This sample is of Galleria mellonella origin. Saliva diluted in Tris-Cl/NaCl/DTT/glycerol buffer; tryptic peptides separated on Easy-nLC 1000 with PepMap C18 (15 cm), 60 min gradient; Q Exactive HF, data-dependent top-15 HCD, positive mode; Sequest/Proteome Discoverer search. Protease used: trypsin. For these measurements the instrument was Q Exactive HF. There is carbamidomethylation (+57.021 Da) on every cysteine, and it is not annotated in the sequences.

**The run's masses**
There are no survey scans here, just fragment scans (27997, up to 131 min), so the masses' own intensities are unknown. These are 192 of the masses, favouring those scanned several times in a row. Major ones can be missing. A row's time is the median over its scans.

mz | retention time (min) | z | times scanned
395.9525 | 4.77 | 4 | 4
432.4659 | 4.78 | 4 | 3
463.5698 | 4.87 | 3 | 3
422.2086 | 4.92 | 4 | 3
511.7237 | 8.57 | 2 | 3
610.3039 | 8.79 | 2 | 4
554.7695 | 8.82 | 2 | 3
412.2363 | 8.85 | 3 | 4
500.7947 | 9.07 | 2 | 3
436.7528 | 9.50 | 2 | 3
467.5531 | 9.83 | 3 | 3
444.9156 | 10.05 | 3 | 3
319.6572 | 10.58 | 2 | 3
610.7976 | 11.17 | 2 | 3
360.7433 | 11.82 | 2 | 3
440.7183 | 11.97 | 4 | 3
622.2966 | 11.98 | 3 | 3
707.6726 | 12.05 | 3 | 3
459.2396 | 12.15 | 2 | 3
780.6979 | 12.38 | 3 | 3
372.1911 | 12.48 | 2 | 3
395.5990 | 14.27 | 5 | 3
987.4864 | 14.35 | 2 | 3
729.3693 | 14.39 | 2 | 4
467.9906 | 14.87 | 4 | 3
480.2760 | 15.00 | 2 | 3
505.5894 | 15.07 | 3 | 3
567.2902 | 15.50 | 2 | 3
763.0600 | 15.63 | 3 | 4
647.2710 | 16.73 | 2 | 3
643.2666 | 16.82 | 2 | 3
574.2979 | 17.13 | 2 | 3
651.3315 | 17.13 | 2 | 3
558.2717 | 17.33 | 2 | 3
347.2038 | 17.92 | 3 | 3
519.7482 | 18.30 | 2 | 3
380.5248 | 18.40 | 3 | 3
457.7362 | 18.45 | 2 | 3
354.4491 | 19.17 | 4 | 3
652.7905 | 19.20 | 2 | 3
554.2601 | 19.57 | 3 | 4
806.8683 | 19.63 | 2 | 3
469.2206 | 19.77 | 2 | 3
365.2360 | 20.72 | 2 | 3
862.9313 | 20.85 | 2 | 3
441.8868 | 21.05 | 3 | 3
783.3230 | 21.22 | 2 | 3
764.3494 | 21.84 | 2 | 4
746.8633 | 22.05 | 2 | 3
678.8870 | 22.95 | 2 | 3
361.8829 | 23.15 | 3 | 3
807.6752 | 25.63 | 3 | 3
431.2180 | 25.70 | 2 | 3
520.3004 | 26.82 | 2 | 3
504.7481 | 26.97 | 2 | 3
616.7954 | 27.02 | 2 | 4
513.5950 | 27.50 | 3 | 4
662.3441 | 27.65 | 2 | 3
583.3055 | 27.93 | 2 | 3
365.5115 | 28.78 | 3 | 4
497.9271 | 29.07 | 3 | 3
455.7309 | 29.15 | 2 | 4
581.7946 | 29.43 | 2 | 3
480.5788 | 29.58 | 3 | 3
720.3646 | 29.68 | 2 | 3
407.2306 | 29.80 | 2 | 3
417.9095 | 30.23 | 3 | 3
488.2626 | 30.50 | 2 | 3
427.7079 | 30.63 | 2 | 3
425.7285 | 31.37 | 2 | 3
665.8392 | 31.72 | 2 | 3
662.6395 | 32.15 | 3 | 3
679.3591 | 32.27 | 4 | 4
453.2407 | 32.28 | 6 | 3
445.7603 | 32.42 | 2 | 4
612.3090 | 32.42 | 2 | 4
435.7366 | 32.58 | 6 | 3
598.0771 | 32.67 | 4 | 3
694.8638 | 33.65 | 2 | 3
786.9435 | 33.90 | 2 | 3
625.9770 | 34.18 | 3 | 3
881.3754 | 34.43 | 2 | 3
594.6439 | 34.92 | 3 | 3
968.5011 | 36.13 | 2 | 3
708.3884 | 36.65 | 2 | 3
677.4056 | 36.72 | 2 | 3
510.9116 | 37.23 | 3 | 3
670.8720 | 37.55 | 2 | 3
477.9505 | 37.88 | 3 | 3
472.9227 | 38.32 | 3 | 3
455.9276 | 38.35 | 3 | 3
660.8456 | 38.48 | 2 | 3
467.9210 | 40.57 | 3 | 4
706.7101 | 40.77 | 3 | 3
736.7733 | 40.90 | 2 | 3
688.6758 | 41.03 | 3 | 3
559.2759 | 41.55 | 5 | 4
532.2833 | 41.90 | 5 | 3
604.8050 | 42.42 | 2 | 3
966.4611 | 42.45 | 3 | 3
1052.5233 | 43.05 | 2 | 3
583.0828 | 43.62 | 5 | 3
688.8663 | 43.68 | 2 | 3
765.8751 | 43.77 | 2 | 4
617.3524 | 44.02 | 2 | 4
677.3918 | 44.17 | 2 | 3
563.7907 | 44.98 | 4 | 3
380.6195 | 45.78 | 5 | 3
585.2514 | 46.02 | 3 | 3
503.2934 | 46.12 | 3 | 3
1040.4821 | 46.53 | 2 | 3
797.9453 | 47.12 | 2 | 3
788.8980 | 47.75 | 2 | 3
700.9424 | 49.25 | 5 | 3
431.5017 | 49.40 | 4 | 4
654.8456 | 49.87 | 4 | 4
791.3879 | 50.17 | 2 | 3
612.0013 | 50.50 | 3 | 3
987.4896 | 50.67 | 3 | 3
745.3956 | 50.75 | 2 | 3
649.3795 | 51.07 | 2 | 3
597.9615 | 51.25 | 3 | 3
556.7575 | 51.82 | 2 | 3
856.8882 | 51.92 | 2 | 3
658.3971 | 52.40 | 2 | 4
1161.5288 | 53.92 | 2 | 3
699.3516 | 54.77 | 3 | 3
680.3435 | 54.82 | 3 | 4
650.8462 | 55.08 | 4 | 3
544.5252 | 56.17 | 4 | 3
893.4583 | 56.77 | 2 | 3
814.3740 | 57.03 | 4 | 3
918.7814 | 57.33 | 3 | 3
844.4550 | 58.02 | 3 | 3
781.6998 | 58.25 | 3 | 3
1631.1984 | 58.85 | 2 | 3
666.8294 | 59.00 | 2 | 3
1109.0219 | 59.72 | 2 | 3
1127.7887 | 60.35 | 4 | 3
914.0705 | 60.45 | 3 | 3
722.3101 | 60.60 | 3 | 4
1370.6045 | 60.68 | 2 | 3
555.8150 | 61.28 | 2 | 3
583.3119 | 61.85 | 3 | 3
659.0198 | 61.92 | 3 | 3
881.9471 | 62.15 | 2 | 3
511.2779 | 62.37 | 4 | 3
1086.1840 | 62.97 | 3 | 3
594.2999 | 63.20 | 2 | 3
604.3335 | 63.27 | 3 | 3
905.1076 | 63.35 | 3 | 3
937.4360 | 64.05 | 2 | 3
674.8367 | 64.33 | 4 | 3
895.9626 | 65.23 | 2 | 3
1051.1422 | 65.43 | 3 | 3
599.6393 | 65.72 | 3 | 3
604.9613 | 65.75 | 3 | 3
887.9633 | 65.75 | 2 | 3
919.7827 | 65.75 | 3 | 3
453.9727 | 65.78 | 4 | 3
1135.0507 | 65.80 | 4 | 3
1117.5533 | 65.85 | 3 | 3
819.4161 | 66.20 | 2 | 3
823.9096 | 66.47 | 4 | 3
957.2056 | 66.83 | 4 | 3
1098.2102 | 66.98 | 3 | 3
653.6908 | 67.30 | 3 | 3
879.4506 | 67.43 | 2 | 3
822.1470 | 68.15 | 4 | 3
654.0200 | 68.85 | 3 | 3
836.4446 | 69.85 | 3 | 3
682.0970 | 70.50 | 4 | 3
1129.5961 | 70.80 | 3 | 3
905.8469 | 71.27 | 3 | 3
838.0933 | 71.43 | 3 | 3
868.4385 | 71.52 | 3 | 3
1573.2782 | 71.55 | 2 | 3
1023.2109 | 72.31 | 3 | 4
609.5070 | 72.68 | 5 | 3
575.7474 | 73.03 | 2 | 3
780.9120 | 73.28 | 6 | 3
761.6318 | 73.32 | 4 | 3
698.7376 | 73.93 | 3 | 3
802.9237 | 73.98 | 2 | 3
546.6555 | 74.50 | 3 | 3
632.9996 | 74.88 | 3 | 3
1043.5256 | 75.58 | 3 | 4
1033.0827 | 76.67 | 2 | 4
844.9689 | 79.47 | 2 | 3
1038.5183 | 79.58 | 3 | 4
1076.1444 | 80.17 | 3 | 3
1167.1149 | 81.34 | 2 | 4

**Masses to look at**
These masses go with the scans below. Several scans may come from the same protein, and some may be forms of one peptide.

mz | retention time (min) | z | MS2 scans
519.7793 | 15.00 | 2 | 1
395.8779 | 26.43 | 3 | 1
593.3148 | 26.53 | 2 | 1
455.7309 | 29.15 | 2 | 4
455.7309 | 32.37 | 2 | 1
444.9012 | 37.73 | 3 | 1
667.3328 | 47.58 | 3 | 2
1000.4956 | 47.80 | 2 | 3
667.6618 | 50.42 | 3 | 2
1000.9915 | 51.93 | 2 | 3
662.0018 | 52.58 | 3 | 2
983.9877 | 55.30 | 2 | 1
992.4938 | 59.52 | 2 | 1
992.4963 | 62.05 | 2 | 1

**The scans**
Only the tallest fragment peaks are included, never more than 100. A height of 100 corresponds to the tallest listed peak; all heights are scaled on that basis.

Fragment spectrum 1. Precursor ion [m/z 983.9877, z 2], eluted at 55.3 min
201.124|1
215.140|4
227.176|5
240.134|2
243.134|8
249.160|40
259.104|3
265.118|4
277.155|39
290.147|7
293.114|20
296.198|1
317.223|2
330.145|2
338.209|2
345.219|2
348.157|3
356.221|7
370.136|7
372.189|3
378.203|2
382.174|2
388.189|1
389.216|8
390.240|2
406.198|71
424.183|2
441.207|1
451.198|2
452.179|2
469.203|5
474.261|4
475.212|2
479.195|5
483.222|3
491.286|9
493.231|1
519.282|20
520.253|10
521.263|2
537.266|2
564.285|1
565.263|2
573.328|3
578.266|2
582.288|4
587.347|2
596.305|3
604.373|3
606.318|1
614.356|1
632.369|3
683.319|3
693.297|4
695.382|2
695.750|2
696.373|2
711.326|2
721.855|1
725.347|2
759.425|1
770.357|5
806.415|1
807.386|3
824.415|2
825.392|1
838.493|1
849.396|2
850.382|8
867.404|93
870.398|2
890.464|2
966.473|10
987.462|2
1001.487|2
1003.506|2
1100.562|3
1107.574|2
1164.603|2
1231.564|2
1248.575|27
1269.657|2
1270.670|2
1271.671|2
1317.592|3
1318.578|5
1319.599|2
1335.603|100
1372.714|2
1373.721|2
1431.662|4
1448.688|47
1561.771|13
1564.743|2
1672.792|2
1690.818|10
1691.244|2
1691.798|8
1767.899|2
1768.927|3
Proposed peptides:
* IYELLSNGQ(-17.03)VPSYMVDR	0.55
* IYELLSN(-17.03)GQVPSYMVDR	0.20
Annotated peaks, assuming the first:
- internal LS, 201.124
- internal EL-28, 215.140
- internal LL, 227.176
- internal EL, 243.134
- a2, 249.160
- internal SNG, 259.104
- internal YE-28, 265.118
- b2, 277.155
- y2, 290.147
- internal YE, 293.114
- internal PSY-18, 330.145
- internal ELL-18, 338.209
- internal PSY, 348.157
- internal ELL, 356.221
- internal SNGQ(-17.03), 370.136
- y3-17, 372.189
- a3, 378.203
- internal NGQ(-17.03)V, 382.174
- b3-18, 388.189
- y3, 389.216
- b3, 406.198
- internal PSYM, 479.195
- a4, 491.286
- b4, 519.282
- y4, 520.253
- internal PSYMV, 578.266
- a5, 604.373
- b5-18, 614.356
- b5, 632.369
- y5, 683.319
- internal PSYMVD, 693.297
- y6, 770.357
- y7-18, 849.396
- y7-17, 850.382
- y7, 867.404
- b8, 890.464
- y8, 966.473
- b9, 1001.487
- b10, 1100.562
- y11, 1248.575
- y12-18, 1317.592
- y12-17, 1318.578
- y12, 1335.603
- y13-17, 1431.662
- y13, 1448.688
- y14, 1561.771
- y15-18, 1672.792
- y15, 1690.818

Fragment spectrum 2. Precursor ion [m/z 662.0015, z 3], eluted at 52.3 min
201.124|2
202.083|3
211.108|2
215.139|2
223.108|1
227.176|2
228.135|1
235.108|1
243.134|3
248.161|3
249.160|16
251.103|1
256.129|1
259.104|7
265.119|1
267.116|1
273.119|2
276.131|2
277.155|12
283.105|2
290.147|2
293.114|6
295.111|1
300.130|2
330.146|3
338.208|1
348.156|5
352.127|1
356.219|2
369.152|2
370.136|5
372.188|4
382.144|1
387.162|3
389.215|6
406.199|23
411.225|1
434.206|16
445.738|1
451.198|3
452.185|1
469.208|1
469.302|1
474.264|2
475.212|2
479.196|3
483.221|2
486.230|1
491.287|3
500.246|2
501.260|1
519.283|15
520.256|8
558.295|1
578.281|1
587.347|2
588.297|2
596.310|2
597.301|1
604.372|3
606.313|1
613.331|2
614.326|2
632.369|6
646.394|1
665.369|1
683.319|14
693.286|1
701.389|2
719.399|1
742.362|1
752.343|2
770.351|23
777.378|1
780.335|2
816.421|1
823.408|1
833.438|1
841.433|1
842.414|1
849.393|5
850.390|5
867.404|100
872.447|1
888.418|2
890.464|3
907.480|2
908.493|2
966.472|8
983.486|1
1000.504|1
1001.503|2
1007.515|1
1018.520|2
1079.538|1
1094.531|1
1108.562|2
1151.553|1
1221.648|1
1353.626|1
Proposed peptides:
* IYELLSNGQVPSYMVDR	0.99
Annotated peaks:
- internal LS, 201.124
- internal SN, 202.083
- internal EL-28, 215.139
- internal SY-28, 223.108
- internal LL, 227.176
- internal QV, 228.135
- internal EL, 243.134
- a2, 249.160
- internal SY, 251.103
- internal SNG, 259.104
- internal YE-28, 265.119
- internal YM-28, 267.116
- y2-17, 273.119
- b2, 277.155
- y2, 290.147
- internal YE, 293.114
- internal YM, 295.111
- internal NGQ, 300.130
- internal PSY-18, 330.146
- internal ELL-18, 338.208
- internal PSY, 348.156
- internal ELL, 356.219
- y3-17, 372.188
- internal SYM, 382.144
- internal SNGQ, 387.162
- y3, 389.215
- b3, 406.199
- y7^2, 434.206
- internal PSYM, 479.196
- a4, 491.287
- b4, 519.283
- y4, 520.256
- a5, 604.372
- b5, 632.369
- y5, 683.319
- b6-18, 701.389
- b6, 719.399
- y6-18, 752.343
- y6, 770.351
- b7-17, 816.421
- b7, 833.438
- y7-18, 849.393
- y7-18 M+1, 850.390
- y7, 867.404
- b8-18, 872.447
- b8, 890.464
- y8, 966.472
- b9-18, 1000.504
- b9-17, 1001.503
- b9, 1018.520
- y9, 1094.531
- y10, 1151.553

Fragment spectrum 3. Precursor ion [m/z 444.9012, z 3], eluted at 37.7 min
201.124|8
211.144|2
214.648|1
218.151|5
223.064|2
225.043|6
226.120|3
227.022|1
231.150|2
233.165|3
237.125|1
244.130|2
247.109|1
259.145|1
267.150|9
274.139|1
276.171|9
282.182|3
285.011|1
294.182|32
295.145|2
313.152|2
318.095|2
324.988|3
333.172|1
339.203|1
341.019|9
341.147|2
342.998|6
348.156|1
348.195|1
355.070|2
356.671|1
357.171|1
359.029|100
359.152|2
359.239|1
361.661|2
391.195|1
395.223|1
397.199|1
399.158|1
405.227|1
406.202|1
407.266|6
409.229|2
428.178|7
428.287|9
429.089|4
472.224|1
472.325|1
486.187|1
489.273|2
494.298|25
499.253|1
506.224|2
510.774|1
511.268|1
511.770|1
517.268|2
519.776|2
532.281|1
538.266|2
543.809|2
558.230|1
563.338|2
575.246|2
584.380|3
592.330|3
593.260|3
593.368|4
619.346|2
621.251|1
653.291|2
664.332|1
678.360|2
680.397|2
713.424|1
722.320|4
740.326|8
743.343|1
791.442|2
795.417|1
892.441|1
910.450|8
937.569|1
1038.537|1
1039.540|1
Proposed peptides:
* FFKDDSVSLFK	0.99
Annotated peaks:
- a2, 267.150
- internal SVS, 274.139
- y2-18, 276.171
- y2, 294.182
- b2, 295.145
- internal DDS, 318.095
- internal SLF, 348.195
- b6-18^2, 361.661
- internal FKD, 391.195
- b3-18, 405.227
- y3, 407.266
- y4, 494.298
- internal FKDD, 506.224
- y9-18^2, 510.774
- y9-17^2, 511.268
- y9-17^2 M+1, 511.770
- y9^2, 519.776
- b4, 538.266
- y5, 593.368
- b5, 653.291
- y6, 680.397
- b6-18, 722.320
- b6, 740.326
- y7, 795.417
- y8-18, 892.441
- y8, 910.450
- y9, 1038.537
- y9 M+1, 1039.540

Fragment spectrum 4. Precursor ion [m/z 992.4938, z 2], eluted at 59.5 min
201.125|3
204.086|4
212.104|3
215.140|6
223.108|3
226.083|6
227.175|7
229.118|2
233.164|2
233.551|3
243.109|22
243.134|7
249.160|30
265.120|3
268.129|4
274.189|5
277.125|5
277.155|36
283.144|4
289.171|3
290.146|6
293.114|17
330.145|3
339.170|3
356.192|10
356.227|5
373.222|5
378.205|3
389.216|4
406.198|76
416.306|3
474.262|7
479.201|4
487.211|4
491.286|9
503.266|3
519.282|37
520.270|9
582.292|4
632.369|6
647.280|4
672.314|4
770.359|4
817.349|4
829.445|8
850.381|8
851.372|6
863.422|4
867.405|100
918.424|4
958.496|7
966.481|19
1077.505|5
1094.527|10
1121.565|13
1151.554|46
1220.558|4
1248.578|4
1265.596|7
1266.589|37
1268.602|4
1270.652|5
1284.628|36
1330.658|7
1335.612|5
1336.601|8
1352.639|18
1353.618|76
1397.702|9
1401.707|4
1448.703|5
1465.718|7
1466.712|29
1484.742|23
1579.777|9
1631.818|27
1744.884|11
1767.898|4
Same neutral mass as scan 2, at another charge, but 7 min later. Recurring here: scan 2's b5, y2, y3, y6, y7, y8, y9 and y10.
Proposed peptides:
* IYELLSNGQVPSYMVDR	0.90
Annotated peaks:
- internal LS, 201.125
- internal EL-28, 215.140
- internal LL, 227.175
- internal EL, 243.134
- a2, 249.160
- internal YE-28, 265.120
- b2, 277.155
- y2, 290.146
- internal YE, 293.114
- a3, 378.205
- y3, 389.216
- b3, 406.198
- internal PSYM, 479.201
- a4, 491.286
- b4, 519.282
- b5, 632.369
- y6, 770.359
- y7-17, 850.381
- y7, 867.405
- y8, 966.481
- y9-17, 1077.505
- y9, 1094.527
- y10, 1151.554
- y11-17, 1248.578
- y11, 1265.596
- y12-17, 1335.612
- y12, 1352.639
- y13-17, 1448.703
- y13, 1465.718

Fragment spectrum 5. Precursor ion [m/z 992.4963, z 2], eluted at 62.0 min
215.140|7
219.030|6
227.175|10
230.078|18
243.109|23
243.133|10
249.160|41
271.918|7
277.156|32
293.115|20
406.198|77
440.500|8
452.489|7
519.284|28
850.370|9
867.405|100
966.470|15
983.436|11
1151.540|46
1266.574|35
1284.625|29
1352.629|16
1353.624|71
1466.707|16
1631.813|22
The same neutral mass as scan 2, in a different charge state, but 10 min later. Recurring here: scan 2's b2, b3, b4, y7, y8 and y10.
Proposed peptides:
* IYELLSNGQVPSYMVDR	0.90
Annotated peaks:
- internal EL-28, 215.140
- internal LL, 227.175
- internal EL, 243.133
- a2, 249.160
- b2, 277.156
- internal YE, 293.115
- b3, 406.198
- b4, 519.284
- y7-17, 850.370
- y7, 867.405
- y8, 966.470
- y10, 1151.540
- y12, 1352.629

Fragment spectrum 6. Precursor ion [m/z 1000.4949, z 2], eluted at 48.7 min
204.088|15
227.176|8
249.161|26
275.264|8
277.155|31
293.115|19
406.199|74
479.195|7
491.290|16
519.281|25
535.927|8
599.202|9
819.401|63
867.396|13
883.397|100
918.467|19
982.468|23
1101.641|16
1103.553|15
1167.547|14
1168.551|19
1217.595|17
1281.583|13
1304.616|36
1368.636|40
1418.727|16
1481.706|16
Against scan 2, the neutral mass is about 15.99 Da heavier. Recurring here: scan 2's b2, b3 and b4. Moved by the same mass: that scan's y7 to 883.397, y8 to 982.468, y10 to 1167.547.
Proposed peptides:
* IYELLSNGQVPSYM(+15.99)VDR	0.99
Annotated peaks:
- internal LL, 227.176
- a2, 249.161
- b2, 277.155
- internal YE, 293.115
- b3, 406.199
- a4, 491.290
- b4, 519.281
- y7-64, 819.401
- y7, 883.397
- y8-64, 918.467
- y8, 982.468
- y10-64, 1103.553
- y10, 1167.547
- y10 M+1, 1168.551
- y11-64, 1217.595
- y11, 1281.583
- y12-64, 1304.616
- y13, 1481.706

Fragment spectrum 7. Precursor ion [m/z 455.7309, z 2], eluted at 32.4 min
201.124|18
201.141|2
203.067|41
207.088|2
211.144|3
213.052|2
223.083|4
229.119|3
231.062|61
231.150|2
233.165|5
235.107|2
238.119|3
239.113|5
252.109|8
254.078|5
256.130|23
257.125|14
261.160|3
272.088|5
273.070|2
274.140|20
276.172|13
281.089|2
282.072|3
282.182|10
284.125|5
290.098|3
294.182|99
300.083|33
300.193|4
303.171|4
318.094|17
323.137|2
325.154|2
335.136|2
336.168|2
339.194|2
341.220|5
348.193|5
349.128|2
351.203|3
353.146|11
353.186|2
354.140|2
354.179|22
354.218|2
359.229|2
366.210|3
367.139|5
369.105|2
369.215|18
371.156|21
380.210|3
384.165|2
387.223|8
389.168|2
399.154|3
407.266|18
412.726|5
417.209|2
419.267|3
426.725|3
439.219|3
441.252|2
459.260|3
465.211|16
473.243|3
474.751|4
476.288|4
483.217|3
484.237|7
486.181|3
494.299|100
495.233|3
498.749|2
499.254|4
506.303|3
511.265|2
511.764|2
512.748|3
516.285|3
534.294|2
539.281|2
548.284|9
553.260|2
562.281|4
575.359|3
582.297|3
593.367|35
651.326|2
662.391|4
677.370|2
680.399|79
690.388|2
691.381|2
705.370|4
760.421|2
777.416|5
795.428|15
Compared with scan 3, the neutral mass is about 422.23 Da lighter. The peaks in common include that scan's y2, y3, y4, y5, y6 and y7. Shifted by that mass: that scan's b5 to 231.062 (b2 here), b6 to 318.094 (b3 here).
Proposed peptides:
* DDSVSLFK	0.99
Annotated peaks:
- internal SL, 201.124
- a2, 203.067
- b2-18, 213.052
- b2, 231.062
- internal LF-28, 233.165
- internal SVS-18, 256.130
- internal LF, 261.160
- internal SVS, 274.140
- y2-18, 276.172
- internal VSL-18, 282.182
- a3, 290.098
- y2, 294.182
- b3-18, 300.083
- internal VSL, 300.193
- b3, 318.094
- internal SLF, 348.193
- internal SVSL, 387.223
- internal DSVS, 389.168
- b4-18, 399.154
- y3, 407.266
- y4-18, 476.288
- b5-18, 486.181
- y4, 494.299
- y5-18, 575.359
- y5, 593.367
- y6-18, 662.391
- y6, 680.399
- y7-18, 777.416
- y7, 795.428

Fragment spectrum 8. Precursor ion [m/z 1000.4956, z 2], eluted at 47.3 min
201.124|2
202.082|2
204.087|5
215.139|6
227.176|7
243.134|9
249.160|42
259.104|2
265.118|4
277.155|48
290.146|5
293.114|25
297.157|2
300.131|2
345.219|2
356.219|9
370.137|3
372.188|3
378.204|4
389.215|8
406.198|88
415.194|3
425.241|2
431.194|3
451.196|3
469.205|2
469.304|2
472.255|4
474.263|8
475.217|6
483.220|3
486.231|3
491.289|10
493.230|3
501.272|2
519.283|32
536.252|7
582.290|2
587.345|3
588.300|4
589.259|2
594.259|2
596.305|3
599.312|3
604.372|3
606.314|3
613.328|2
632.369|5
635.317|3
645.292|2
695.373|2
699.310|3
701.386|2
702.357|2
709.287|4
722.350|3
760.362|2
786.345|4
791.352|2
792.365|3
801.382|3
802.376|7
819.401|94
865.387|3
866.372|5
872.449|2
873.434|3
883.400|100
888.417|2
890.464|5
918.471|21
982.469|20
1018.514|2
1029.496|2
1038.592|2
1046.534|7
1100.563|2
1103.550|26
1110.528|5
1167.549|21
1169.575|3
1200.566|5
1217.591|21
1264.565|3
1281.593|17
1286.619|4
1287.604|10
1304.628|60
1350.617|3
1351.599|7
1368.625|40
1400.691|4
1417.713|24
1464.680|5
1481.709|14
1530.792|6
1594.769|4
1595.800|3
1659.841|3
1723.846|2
The same precursor as scan 6. Shared peaks include scan 6's b2, b3, b4, y7, y8, y10, y11 and y13.
Proposed peptides:
* IYELLSNGQVPSYM(+15.99)VDR	0.99
Annotated peaks:
- internal LS, 201.124
- internal SN, 202.082
- internal EL-28, 215.139
- internal LL, 227.176
- internal EL, 243.134
- a2, 249.160
- internal SNG, 259.104
- internal YE-28, 265.118
- b2, 277.155
- y2, 290.146
- internal YE, 293.114
- internal NGQ, 300.131
- internal ELL, 356.219
- y3-17, 372.188
- a3, 378.204
- y3, 389.215
- b3, 406.198
- y4-64, 472.255
- y8-17^2, 483.220
- a4, 491.289
- b4-18, 501.272
- b4, 519.283
- y4, 536.252
- internal PSYM(+15.99)V, 594.259
- a5, 604.372
- b5, 632.369
- y5-64, 635.317
- y5, 699.310
- b6-18, 701.386
- internal PSYM(+15.99)VD, 709.287
- y6-64, 722.350
- y6, 786.345
- y7-64, 819.401
- y7-18, 865.387
- y7-17, 866.372
- b8-18, 872.449
- b8-17, 873.434
- y7, 883.400
- b8, 890.464
- y8-64, 918.471
- y8, 982.469
- b9, 1018.514
- y9-64, 1046.534
- b10-17, 1100.563
- y10-64, 1103.550
- y9, 1110.528
- y10, 1167.549
- y11-64, 1217.591
- y11-17, 1264.565
- y11, 1281.593
- y12-64, 1304.628
- y12-18, 1350.617
- y12-17, 1351.599
- y12, 1368.625
- y13-64, 1417.713
- y13-17, 1464.680
- y13, 1481.709
- y14-64, 1530.792
- y15-64, 1659.841
- y15, 1723.846

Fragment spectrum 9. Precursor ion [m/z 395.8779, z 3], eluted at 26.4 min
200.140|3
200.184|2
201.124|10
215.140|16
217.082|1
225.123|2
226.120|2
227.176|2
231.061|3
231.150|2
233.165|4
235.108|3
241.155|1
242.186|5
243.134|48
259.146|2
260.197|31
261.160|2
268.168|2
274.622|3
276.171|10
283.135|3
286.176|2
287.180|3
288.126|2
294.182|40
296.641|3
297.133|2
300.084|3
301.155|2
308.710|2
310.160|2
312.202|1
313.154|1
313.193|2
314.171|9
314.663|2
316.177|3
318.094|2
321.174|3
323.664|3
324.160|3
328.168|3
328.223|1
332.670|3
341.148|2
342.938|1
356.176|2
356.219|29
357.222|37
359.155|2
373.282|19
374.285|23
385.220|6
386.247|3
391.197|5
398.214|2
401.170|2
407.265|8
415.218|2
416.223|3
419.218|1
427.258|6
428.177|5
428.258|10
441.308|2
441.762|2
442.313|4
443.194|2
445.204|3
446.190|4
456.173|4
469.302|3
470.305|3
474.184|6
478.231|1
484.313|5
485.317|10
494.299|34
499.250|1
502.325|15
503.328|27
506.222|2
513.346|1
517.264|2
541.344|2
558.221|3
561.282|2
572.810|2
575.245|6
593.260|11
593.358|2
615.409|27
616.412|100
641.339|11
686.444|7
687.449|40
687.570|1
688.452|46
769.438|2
Against scan 3, the neutral mass is about 147.07 Da lighter. Shared peaks include scan 3's y2, y3, y4 and y5. Shifted by that mass: that scan's b4 to 391.197 (b3 here), b5 to 506.222 (b4 here), b6 to 593.260 (b5 here).
Proposed peptides:
* FKDDSVSLFK	0.99
Annotated peaks:
- b2-17, 259.146
- b2, 276.171
- b5-18^2, 288.126
- y2, 294.182
- b5^2, 297.133
- b3, 391.197
- y7^2, 398.214
- y3, 407.265
- a4, 478.231
- y4, 494.299
- b4, 506.222
- b5-18, 575.245
- b5, 593.260
- y5, 593.358

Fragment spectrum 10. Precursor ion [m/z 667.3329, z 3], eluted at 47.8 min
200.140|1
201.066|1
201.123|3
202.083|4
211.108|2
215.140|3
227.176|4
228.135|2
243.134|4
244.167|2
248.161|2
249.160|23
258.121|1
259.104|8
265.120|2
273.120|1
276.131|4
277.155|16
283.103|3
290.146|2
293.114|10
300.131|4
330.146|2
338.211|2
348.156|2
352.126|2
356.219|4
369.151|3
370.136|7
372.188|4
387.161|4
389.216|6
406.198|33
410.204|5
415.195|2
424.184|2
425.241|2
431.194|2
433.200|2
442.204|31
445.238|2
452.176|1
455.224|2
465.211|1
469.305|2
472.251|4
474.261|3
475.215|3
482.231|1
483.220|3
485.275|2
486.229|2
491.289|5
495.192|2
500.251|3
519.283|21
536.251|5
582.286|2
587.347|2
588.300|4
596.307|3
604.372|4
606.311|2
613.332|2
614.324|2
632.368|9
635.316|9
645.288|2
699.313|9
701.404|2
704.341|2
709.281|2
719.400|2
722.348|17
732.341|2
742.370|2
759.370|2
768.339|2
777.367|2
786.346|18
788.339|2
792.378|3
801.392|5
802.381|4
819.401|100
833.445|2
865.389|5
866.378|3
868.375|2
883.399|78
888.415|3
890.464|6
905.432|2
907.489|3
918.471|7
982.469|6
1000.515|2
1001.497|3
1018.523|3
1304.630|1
The same neutral mass as scan 8, at another charge. The peaks in common include scan 8's b9, y2, y3, y4, y5, y6, y7 and y8.
Proposed peptides:
* IYELLSNGQVPSYM(+15.99)VDR	0.99
Annotated peaks:
- internal QV-28, 200.140
- internal LS, 201.123
- internal SN, 202.083
- internal EL-28, 215.140
- internal LL, 227.176
- internal QV, 228.135
- internal EL, 243.134
- a2, 249.160
- internal SNG, 259.104
- internal YE-28, 265.120
- y2-17, 273.120
- b2, 277.155
- y2, 290.146
- internal YE, 293.114
- internal NGQ, 300.131
- internal PSY-18, 330.146
- internal ELL-18, 338.211
- internal PSY, 348.156
- internal ELL, 356.219
- y3-17, 372.188
- internal SNGQ, 387.161
- y3, 389.216
- b3, 406.198
- y7-64^2, 410.204
- y7-18^2, 433.200
- y7^2, 442.204
- y4-64, 472.251
- y8-17^2, 483.220
- a4, 491.289
- internal PSYM(+15.99), 495.192
- b4, 519.283
- y4, 536.251
- a5, 604.372
- b5, 632.368
- y5-64, 635.316
- y5, 699.313
- b6, 719.400
- y6-64, 722.348
- y6-18, 768.339
- y6, 786.346
- y7-64, 819.401
- b7, 833.445
- y7-18, 865.389
- y7-17, 866.378
- y7, 883.399
- b8, 890.464
- y8-64, 918.471
- y8, 982.469
- b9-18, 1000.515
- b9-17, 1001.497
- b9, 1018.523
- y12-64, 1304.630

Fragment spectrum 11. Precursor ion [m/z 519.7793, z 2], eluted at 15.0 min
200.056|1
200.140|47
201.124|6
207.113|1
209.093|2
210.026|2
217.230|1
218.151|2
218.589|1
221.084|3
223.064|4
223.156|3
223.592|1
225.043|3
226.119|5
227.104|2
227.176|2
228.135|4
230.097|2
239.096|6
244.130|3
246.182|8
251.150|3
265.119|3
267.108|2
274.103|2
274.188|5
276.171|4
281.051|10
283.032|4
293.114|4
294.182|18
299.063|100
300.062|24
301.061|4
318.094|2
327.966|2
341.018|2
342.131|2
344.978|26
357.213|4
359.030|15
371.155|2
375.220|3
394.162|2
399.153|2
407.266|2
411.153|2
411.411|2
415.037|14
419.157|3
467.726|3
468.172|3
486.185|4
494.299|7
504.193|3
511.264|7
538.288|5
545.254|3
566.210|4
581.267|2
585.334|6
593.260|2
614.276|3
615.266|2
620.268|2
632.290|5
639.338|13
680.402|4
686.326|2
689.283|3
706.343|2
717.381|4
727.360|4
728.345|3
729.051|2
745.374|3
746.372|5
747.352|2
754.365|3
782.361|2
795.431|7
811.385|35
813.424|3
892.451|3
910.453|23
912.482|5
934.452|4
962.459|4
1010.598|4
Relative to scan 7, this peptide measures about 128.10 Da heavier. The peaks in common include scan 7's y2, y3, y4, y6 and y7.
Proposed peptides:
* KDDSVSLFK	0.99
Annotated peaks:
- b2-18, 226.119
- b2-17, 227.104
- b2, 244.130
- y2-18, 276.171
- y2, 294.182
- b3-17, 342.131
- y3, 407.266
- y4, 494.299
- precursor-17^2, 511.264
- b5, 545.254
- b6-18, 614.276
- b6-17, 615.266
- b6, 632.290
- y6, 680.402
- a7, 717.381
- b7-18, 727.360
- b7-17, 728.345
- b7, 745.374
- y7, 795.431
- b8, 892.451
- y8, 910.453

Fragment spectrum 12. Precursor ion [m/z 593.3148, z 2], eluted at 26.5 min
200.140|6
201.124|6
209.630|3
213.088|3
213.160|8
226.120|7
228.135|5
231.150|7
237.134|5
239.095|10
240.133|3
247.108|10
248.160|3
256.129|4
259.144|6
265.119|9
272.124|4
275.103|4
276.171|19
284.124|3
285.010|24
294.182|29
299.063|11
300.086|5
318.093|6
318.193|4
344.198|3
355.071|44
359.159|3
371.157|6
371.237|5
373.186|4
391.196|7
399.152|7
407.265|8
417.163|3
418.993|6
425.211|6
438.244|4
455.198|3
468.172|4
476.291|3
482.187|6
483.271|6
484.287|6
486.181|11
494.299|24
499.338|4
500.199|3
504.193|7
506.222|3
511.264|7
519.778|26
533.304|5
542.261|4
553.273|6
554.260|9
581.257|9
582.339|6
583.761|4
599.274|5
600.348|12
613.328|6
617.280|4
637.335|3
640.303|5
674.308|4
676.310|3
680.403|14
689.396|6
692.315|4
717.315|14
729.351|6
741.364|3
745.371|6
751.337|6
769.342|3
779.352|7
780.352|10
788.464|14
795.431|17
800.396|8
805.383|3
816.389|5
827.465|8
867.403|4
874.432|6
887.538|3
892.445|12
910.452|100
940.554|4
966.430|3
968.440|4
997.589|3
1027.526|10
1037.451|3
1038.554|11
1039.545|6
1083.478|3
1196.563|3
The same neutral mass as scan 9, in a different charge state and at about the same time. The peaks in common include that scan's b2, b3, b4, y2, y3 and y4.
Proposed peptides:
* FKDDSVSLFK	0.99
Annotated peaks:
- b2-17, 259.144
- b2, 276.171
- y2, 294.182
- internal DDS-18, 300.086
- internal DDS, 318.093
- internal KDD, 359.159
- b3-18, 373.186
- b3, 391.196
- y3, 407.265
- internal DDSV, 417.163
- y4-18, 476.291
- y4, 494.299
- b4, 506.222
- y9-17^2, 511.264
- y9^2, 519.778
- b6-18, 674.308
- y6, 680.403
- b6, 692.315
- b7, 779.352
- y7, 795.431
- b8-18, 874.432
- b8, 892.445
- y8, 910.452
- y9, 1038.554

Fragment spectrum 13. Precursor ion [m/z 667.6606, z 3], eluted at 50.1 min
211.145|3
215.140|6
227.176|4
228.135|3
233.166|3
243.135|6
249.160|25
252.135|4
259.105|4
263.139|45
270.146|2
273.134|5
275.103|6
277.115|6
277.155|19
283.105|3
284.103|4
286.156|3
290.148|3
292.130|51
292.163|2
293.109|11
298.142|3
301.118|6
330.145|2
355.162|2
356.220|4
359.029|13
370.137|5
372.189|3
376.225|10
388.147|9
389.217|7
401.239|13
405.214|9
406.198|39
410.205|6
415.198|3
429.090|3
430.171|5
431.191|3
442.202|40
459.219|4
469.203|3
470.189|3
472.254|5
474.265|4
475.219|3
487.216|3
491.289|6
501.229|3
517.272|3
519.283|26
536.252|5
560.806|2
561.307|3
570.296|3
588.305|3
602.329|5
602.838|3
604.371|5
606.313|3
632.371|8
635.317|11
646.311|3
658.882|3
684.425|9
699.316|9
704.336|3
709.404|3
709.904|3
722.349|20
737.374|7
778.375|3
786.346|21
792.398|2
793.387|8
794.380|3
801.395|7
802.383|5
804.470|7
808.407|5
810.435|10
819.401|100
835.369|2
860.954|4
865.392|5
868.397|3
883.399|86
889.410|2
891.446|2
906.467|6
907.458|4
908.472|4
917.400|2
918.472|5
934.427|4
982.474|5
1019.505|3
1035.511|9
Compared with scan 10, this peptide measures about 0.98 Da heavier. The peaks in common include scan 10's y2, y3, y4, y5, y6, y7, y7^2 and y8. Moved by the same mass: scan 10's b8 to 891.446, b9 to 1019.505.
Proposed peptides:
* IYELLSN(+0.98)GQVPSYM(+15.99)VDR	0.95
Annotated peaks:
- a2, 249.160
- b2, 277.155
- y2, 290.148
- internal ELL, 356.220
- y3-17, 372.189
- internal SN(+0.98)GQ, 388.147
- y3, 389.217
- b3, 406.198
- y7-64^2, 410.205
- y7^2, 442.202
- y4-64, 472.254
- a4, 491.289
- b4, 519.283
- y4, 536.252
- a5, 604.371
- b5, 632.371
- y5-64, 635.317
- y5, 699.316
- y6-64, 722.349
- y6, 786.346
- y7-64, 819.401
- y7-18, 865.392
- y7, 883.399
- b8, 891.446
- y8-64, 918.472
- y8, 982.474
- b9, 1019.505

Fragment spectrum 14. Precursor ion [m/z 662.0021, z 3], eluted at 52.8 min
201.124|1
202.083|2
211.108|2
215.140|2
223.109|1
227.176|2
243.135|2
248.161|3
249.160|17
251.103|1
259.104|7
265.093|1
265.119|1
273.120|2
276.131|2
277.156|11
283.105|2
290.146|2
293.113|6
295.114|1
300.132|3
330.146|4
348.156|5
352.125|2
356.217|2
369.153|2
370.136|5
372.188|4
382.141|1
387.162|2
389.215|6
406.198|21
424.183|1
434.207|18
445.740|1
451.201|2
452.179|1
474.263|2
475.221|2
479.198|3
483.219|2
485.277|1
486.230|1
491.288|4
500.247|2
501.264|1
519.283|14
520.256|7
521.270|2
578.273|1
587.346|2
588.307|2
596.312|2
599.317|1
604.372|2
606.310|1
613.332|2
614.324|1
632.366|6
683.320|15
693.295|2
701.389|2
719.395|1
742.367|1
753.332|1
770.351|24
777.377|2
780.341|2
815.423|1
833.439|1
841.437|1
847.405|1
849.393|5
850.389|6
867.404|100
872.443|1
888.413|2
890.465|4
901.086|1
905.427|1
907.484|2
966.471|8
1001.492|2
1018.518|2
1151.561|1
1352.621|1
Same precursor as scan 2. Shared peaks include scan 2's y3, y4, y5, y6, y7, y7^2, y8 and y10.
Proposed peptides:
* IYELLSNGQVPSYMVDR	0.99
Annotated peaks:
- internal LS, 201.124
- internal SN, 202.083
- internal EL-28, 215.140
- internal SY-28, 223.109
- internal LL, 227.176
- internal EL, 243.135
- a2, 249.160
- internal SY, 251.103
- internal SNG, 259.104
- internal YE-28, 265.119
- y2-17, 273.120
- b2, 277.156
- y2, 290.146
- internal YE, 293.113
- internal YM, 295.114
- internal NGQ, 300.132
- internal PSY-18, 330.146
- internal PSY, 348.156
- internal ELL, 356.217
- y3-17, 372.188
- internal SYM, 382.141
- internal SNGQ, 387.162
- y3, 389.215
- b3, 406.198
- y7^2, 434.207
- internal PSYM, 479.198
- a4, 491.288
- b4, 519.283
- y4, 520.256
- a5, 604.372
- b5, 632.366
- y5, 683.320
- internal PSYMVD, 693.295
- b6-18, 701.389
- b6, 719.395
- y6-17, 753.332
- y6, 770.351
- b7-18, 815.423
- b7, 833.439
- y7-18, 849.393
- y7, 867.404
- b8, 890.465
- y8, 966.471
- b9-17, 1001.492
- b9, 1018.518
- y10, 1151.561
- y12, 1352.621

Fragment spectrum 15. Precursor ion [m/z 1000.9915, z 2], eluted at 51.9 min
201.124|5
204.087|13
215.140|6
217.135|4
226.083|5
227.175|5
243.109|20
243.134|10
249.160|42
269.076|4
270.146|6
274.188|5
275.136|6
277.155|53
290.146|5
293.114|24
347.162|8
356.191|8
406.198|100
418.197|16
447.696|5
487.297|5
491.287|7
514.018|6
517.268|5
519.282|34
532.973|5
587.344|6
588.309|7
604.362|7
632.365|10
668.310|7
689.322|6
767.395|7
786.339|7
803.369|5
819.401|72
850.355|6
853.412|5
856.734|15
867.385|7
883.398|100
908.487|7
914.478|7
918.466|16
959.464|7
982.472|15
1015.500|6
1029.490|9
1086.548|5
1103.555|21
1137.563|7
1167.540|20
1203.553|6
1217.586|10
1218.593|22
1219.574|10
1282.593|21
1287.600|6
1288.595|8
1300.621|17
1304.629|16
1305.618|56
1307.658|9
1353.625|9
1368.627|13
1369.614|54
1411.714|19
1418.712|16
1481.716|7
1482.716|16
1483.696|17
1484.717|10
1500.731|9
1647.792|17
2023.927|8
The same neutral mass as scan 13, in a different charge state, but 2 min later. Shared peaks include that scan's b2, b3, b4, b5, y2, y6, y7 and y8.
Proposed peptides:
* IYELLSN(+0.98)GQVPSYM(+15.99)VDR	0.98
Annotated peaks:
- internal LS, 201.124
- internal EL-28, 215.140
- internal LL, 227.175
- internal EL, 243.134
- a2, 249.160
- b2, 277.155
- y2, 290.146
- internal YE, 293.114
- b3, 406.198
- a4, 491.287
- b4, 519.282
- b5, 632.365
- y6, 786.339
- y7-64, 819.401
- y7, 883.398
- y8-64, 918.466
- y8, 982.472
- y10-64, 1103.555
- y10, 1167.540
- y11, 1282.593
- y12, 1369.614
- y13, 1482.716

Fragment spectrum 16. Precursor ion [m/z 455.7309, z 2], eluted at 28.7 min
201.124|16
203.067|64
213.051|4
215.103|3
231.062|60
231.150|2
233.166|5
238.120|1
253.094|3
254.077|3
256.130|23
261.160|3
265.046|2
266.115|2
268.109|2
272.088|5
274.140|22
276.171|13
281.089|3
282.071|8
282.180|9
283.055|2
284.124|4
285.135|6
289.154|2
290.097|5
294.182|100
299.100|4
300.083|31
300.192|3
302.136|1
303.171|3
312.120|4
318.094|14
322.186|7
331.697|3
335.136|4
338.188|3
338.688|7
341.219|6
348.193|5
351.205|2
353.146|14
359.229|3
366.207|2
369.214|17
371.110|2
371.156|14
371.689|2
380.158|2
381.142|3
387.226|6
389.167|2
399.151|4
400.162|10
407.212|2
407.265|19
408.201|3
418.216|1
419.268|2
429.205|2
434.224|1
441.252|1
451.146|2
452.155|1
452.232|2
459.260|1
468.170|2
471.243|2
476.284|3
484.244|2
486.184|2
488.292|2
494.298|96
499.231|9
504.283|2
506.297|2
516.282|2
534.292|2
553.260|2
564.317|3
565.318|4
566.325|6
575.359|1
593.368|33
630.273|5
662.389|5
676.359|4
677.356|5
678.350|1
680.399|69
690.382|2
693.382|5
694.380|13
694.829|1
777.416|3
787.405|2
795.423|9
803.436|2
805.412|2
The same precursor as scan 7, but 4 min earlier. The peaks in common include that scan's b2, b3, y2, y3, y4, y5, y6 and y7.
Proposed peptides:
* DDSVSLFK	0.99
Annotated peaks:
- internal SL, 201.124
- a2, 203.067
- b2-18, 213.051
- b2, 231.062
- internal LF-28, 233.166
- internal SVS-18, 256.130
- internal LF, 261.160
- internal SVS, 274.140
- y2-18, 276.171
- internal VSL-18, 282.180
- internal DSV-18, 284.124
- a3, 290.097
- y2, 294.182
- b3-18, 300.083
- internal VSL, 300.192
- internal DSV, 302.136
- b3, 318.094
- y6-18^2, 331.697
- internal SLF, 348.193
- internal SVSL, 387.226
- internal DSVS, 389.167
- b4-18, 399.151
- y3, 407.265
- y4-18, 476.284
- b5-18, 486.184
- y4, 494.298
- y5-18, 575.359
- y5, 593.368
- y6-18, 662.389
- y6, 680.399
- y7-18, 777.416
- y7, 795.423

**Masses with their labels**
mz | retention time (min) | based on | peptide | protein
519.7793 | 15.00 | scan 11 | KDDSVSLFK | LOC113516268
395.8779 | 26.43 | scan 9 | FKDDSVSLFK | LOC113516268
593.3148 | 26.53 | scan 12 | FKDDSVSLFK | LOC113516268
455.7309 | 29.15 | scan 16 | DDSVSLFK | LOC113516268
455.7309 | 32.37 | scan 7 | DDSVSLFK | LOC113516268
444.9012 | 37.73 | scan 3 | FFKDDSVSLFK | LOC113516268
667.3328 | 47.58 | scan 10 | IYELLSNGQVPSYM(+15.99)VDR | LOC113516268
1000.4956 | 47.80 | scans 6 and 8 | IYELLSNGQVPSYM(+15.99)VDR | LOC113516268
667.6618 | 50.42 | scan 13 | IYELLSN(+0.98)GQVPSYM(+15.99)VDR | LOC113516268
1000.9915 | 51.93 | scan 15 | IYELLSN(+0.98)GQVPSYM(+15.99)VDR | LOC113516268
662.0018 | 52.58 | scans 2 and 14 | IYELLSNGQVPSYMVDR | LOC113516268
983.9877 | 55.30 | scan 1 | IYELLSNGQ(-17.03)VPSYMVDR (uncertain) | LOC113516268, if the peptide is right
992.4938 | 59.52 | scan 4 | IYELLSNGQVPSYMVDR | LOC113516268
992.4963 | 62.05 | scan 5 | IYELLSNGQVPSYMVDR | LOC113516268

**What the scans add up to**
- Scans 2, 3, 4, 5, 6, 7, 8, 9, 10, 11, 12, 13, 14, 15 and 16: 5 peptides of Arylphorin (LOC113516268, Q24995). These scans cover residues 578-605 of its 702 residues. Scan 1 may belong here too.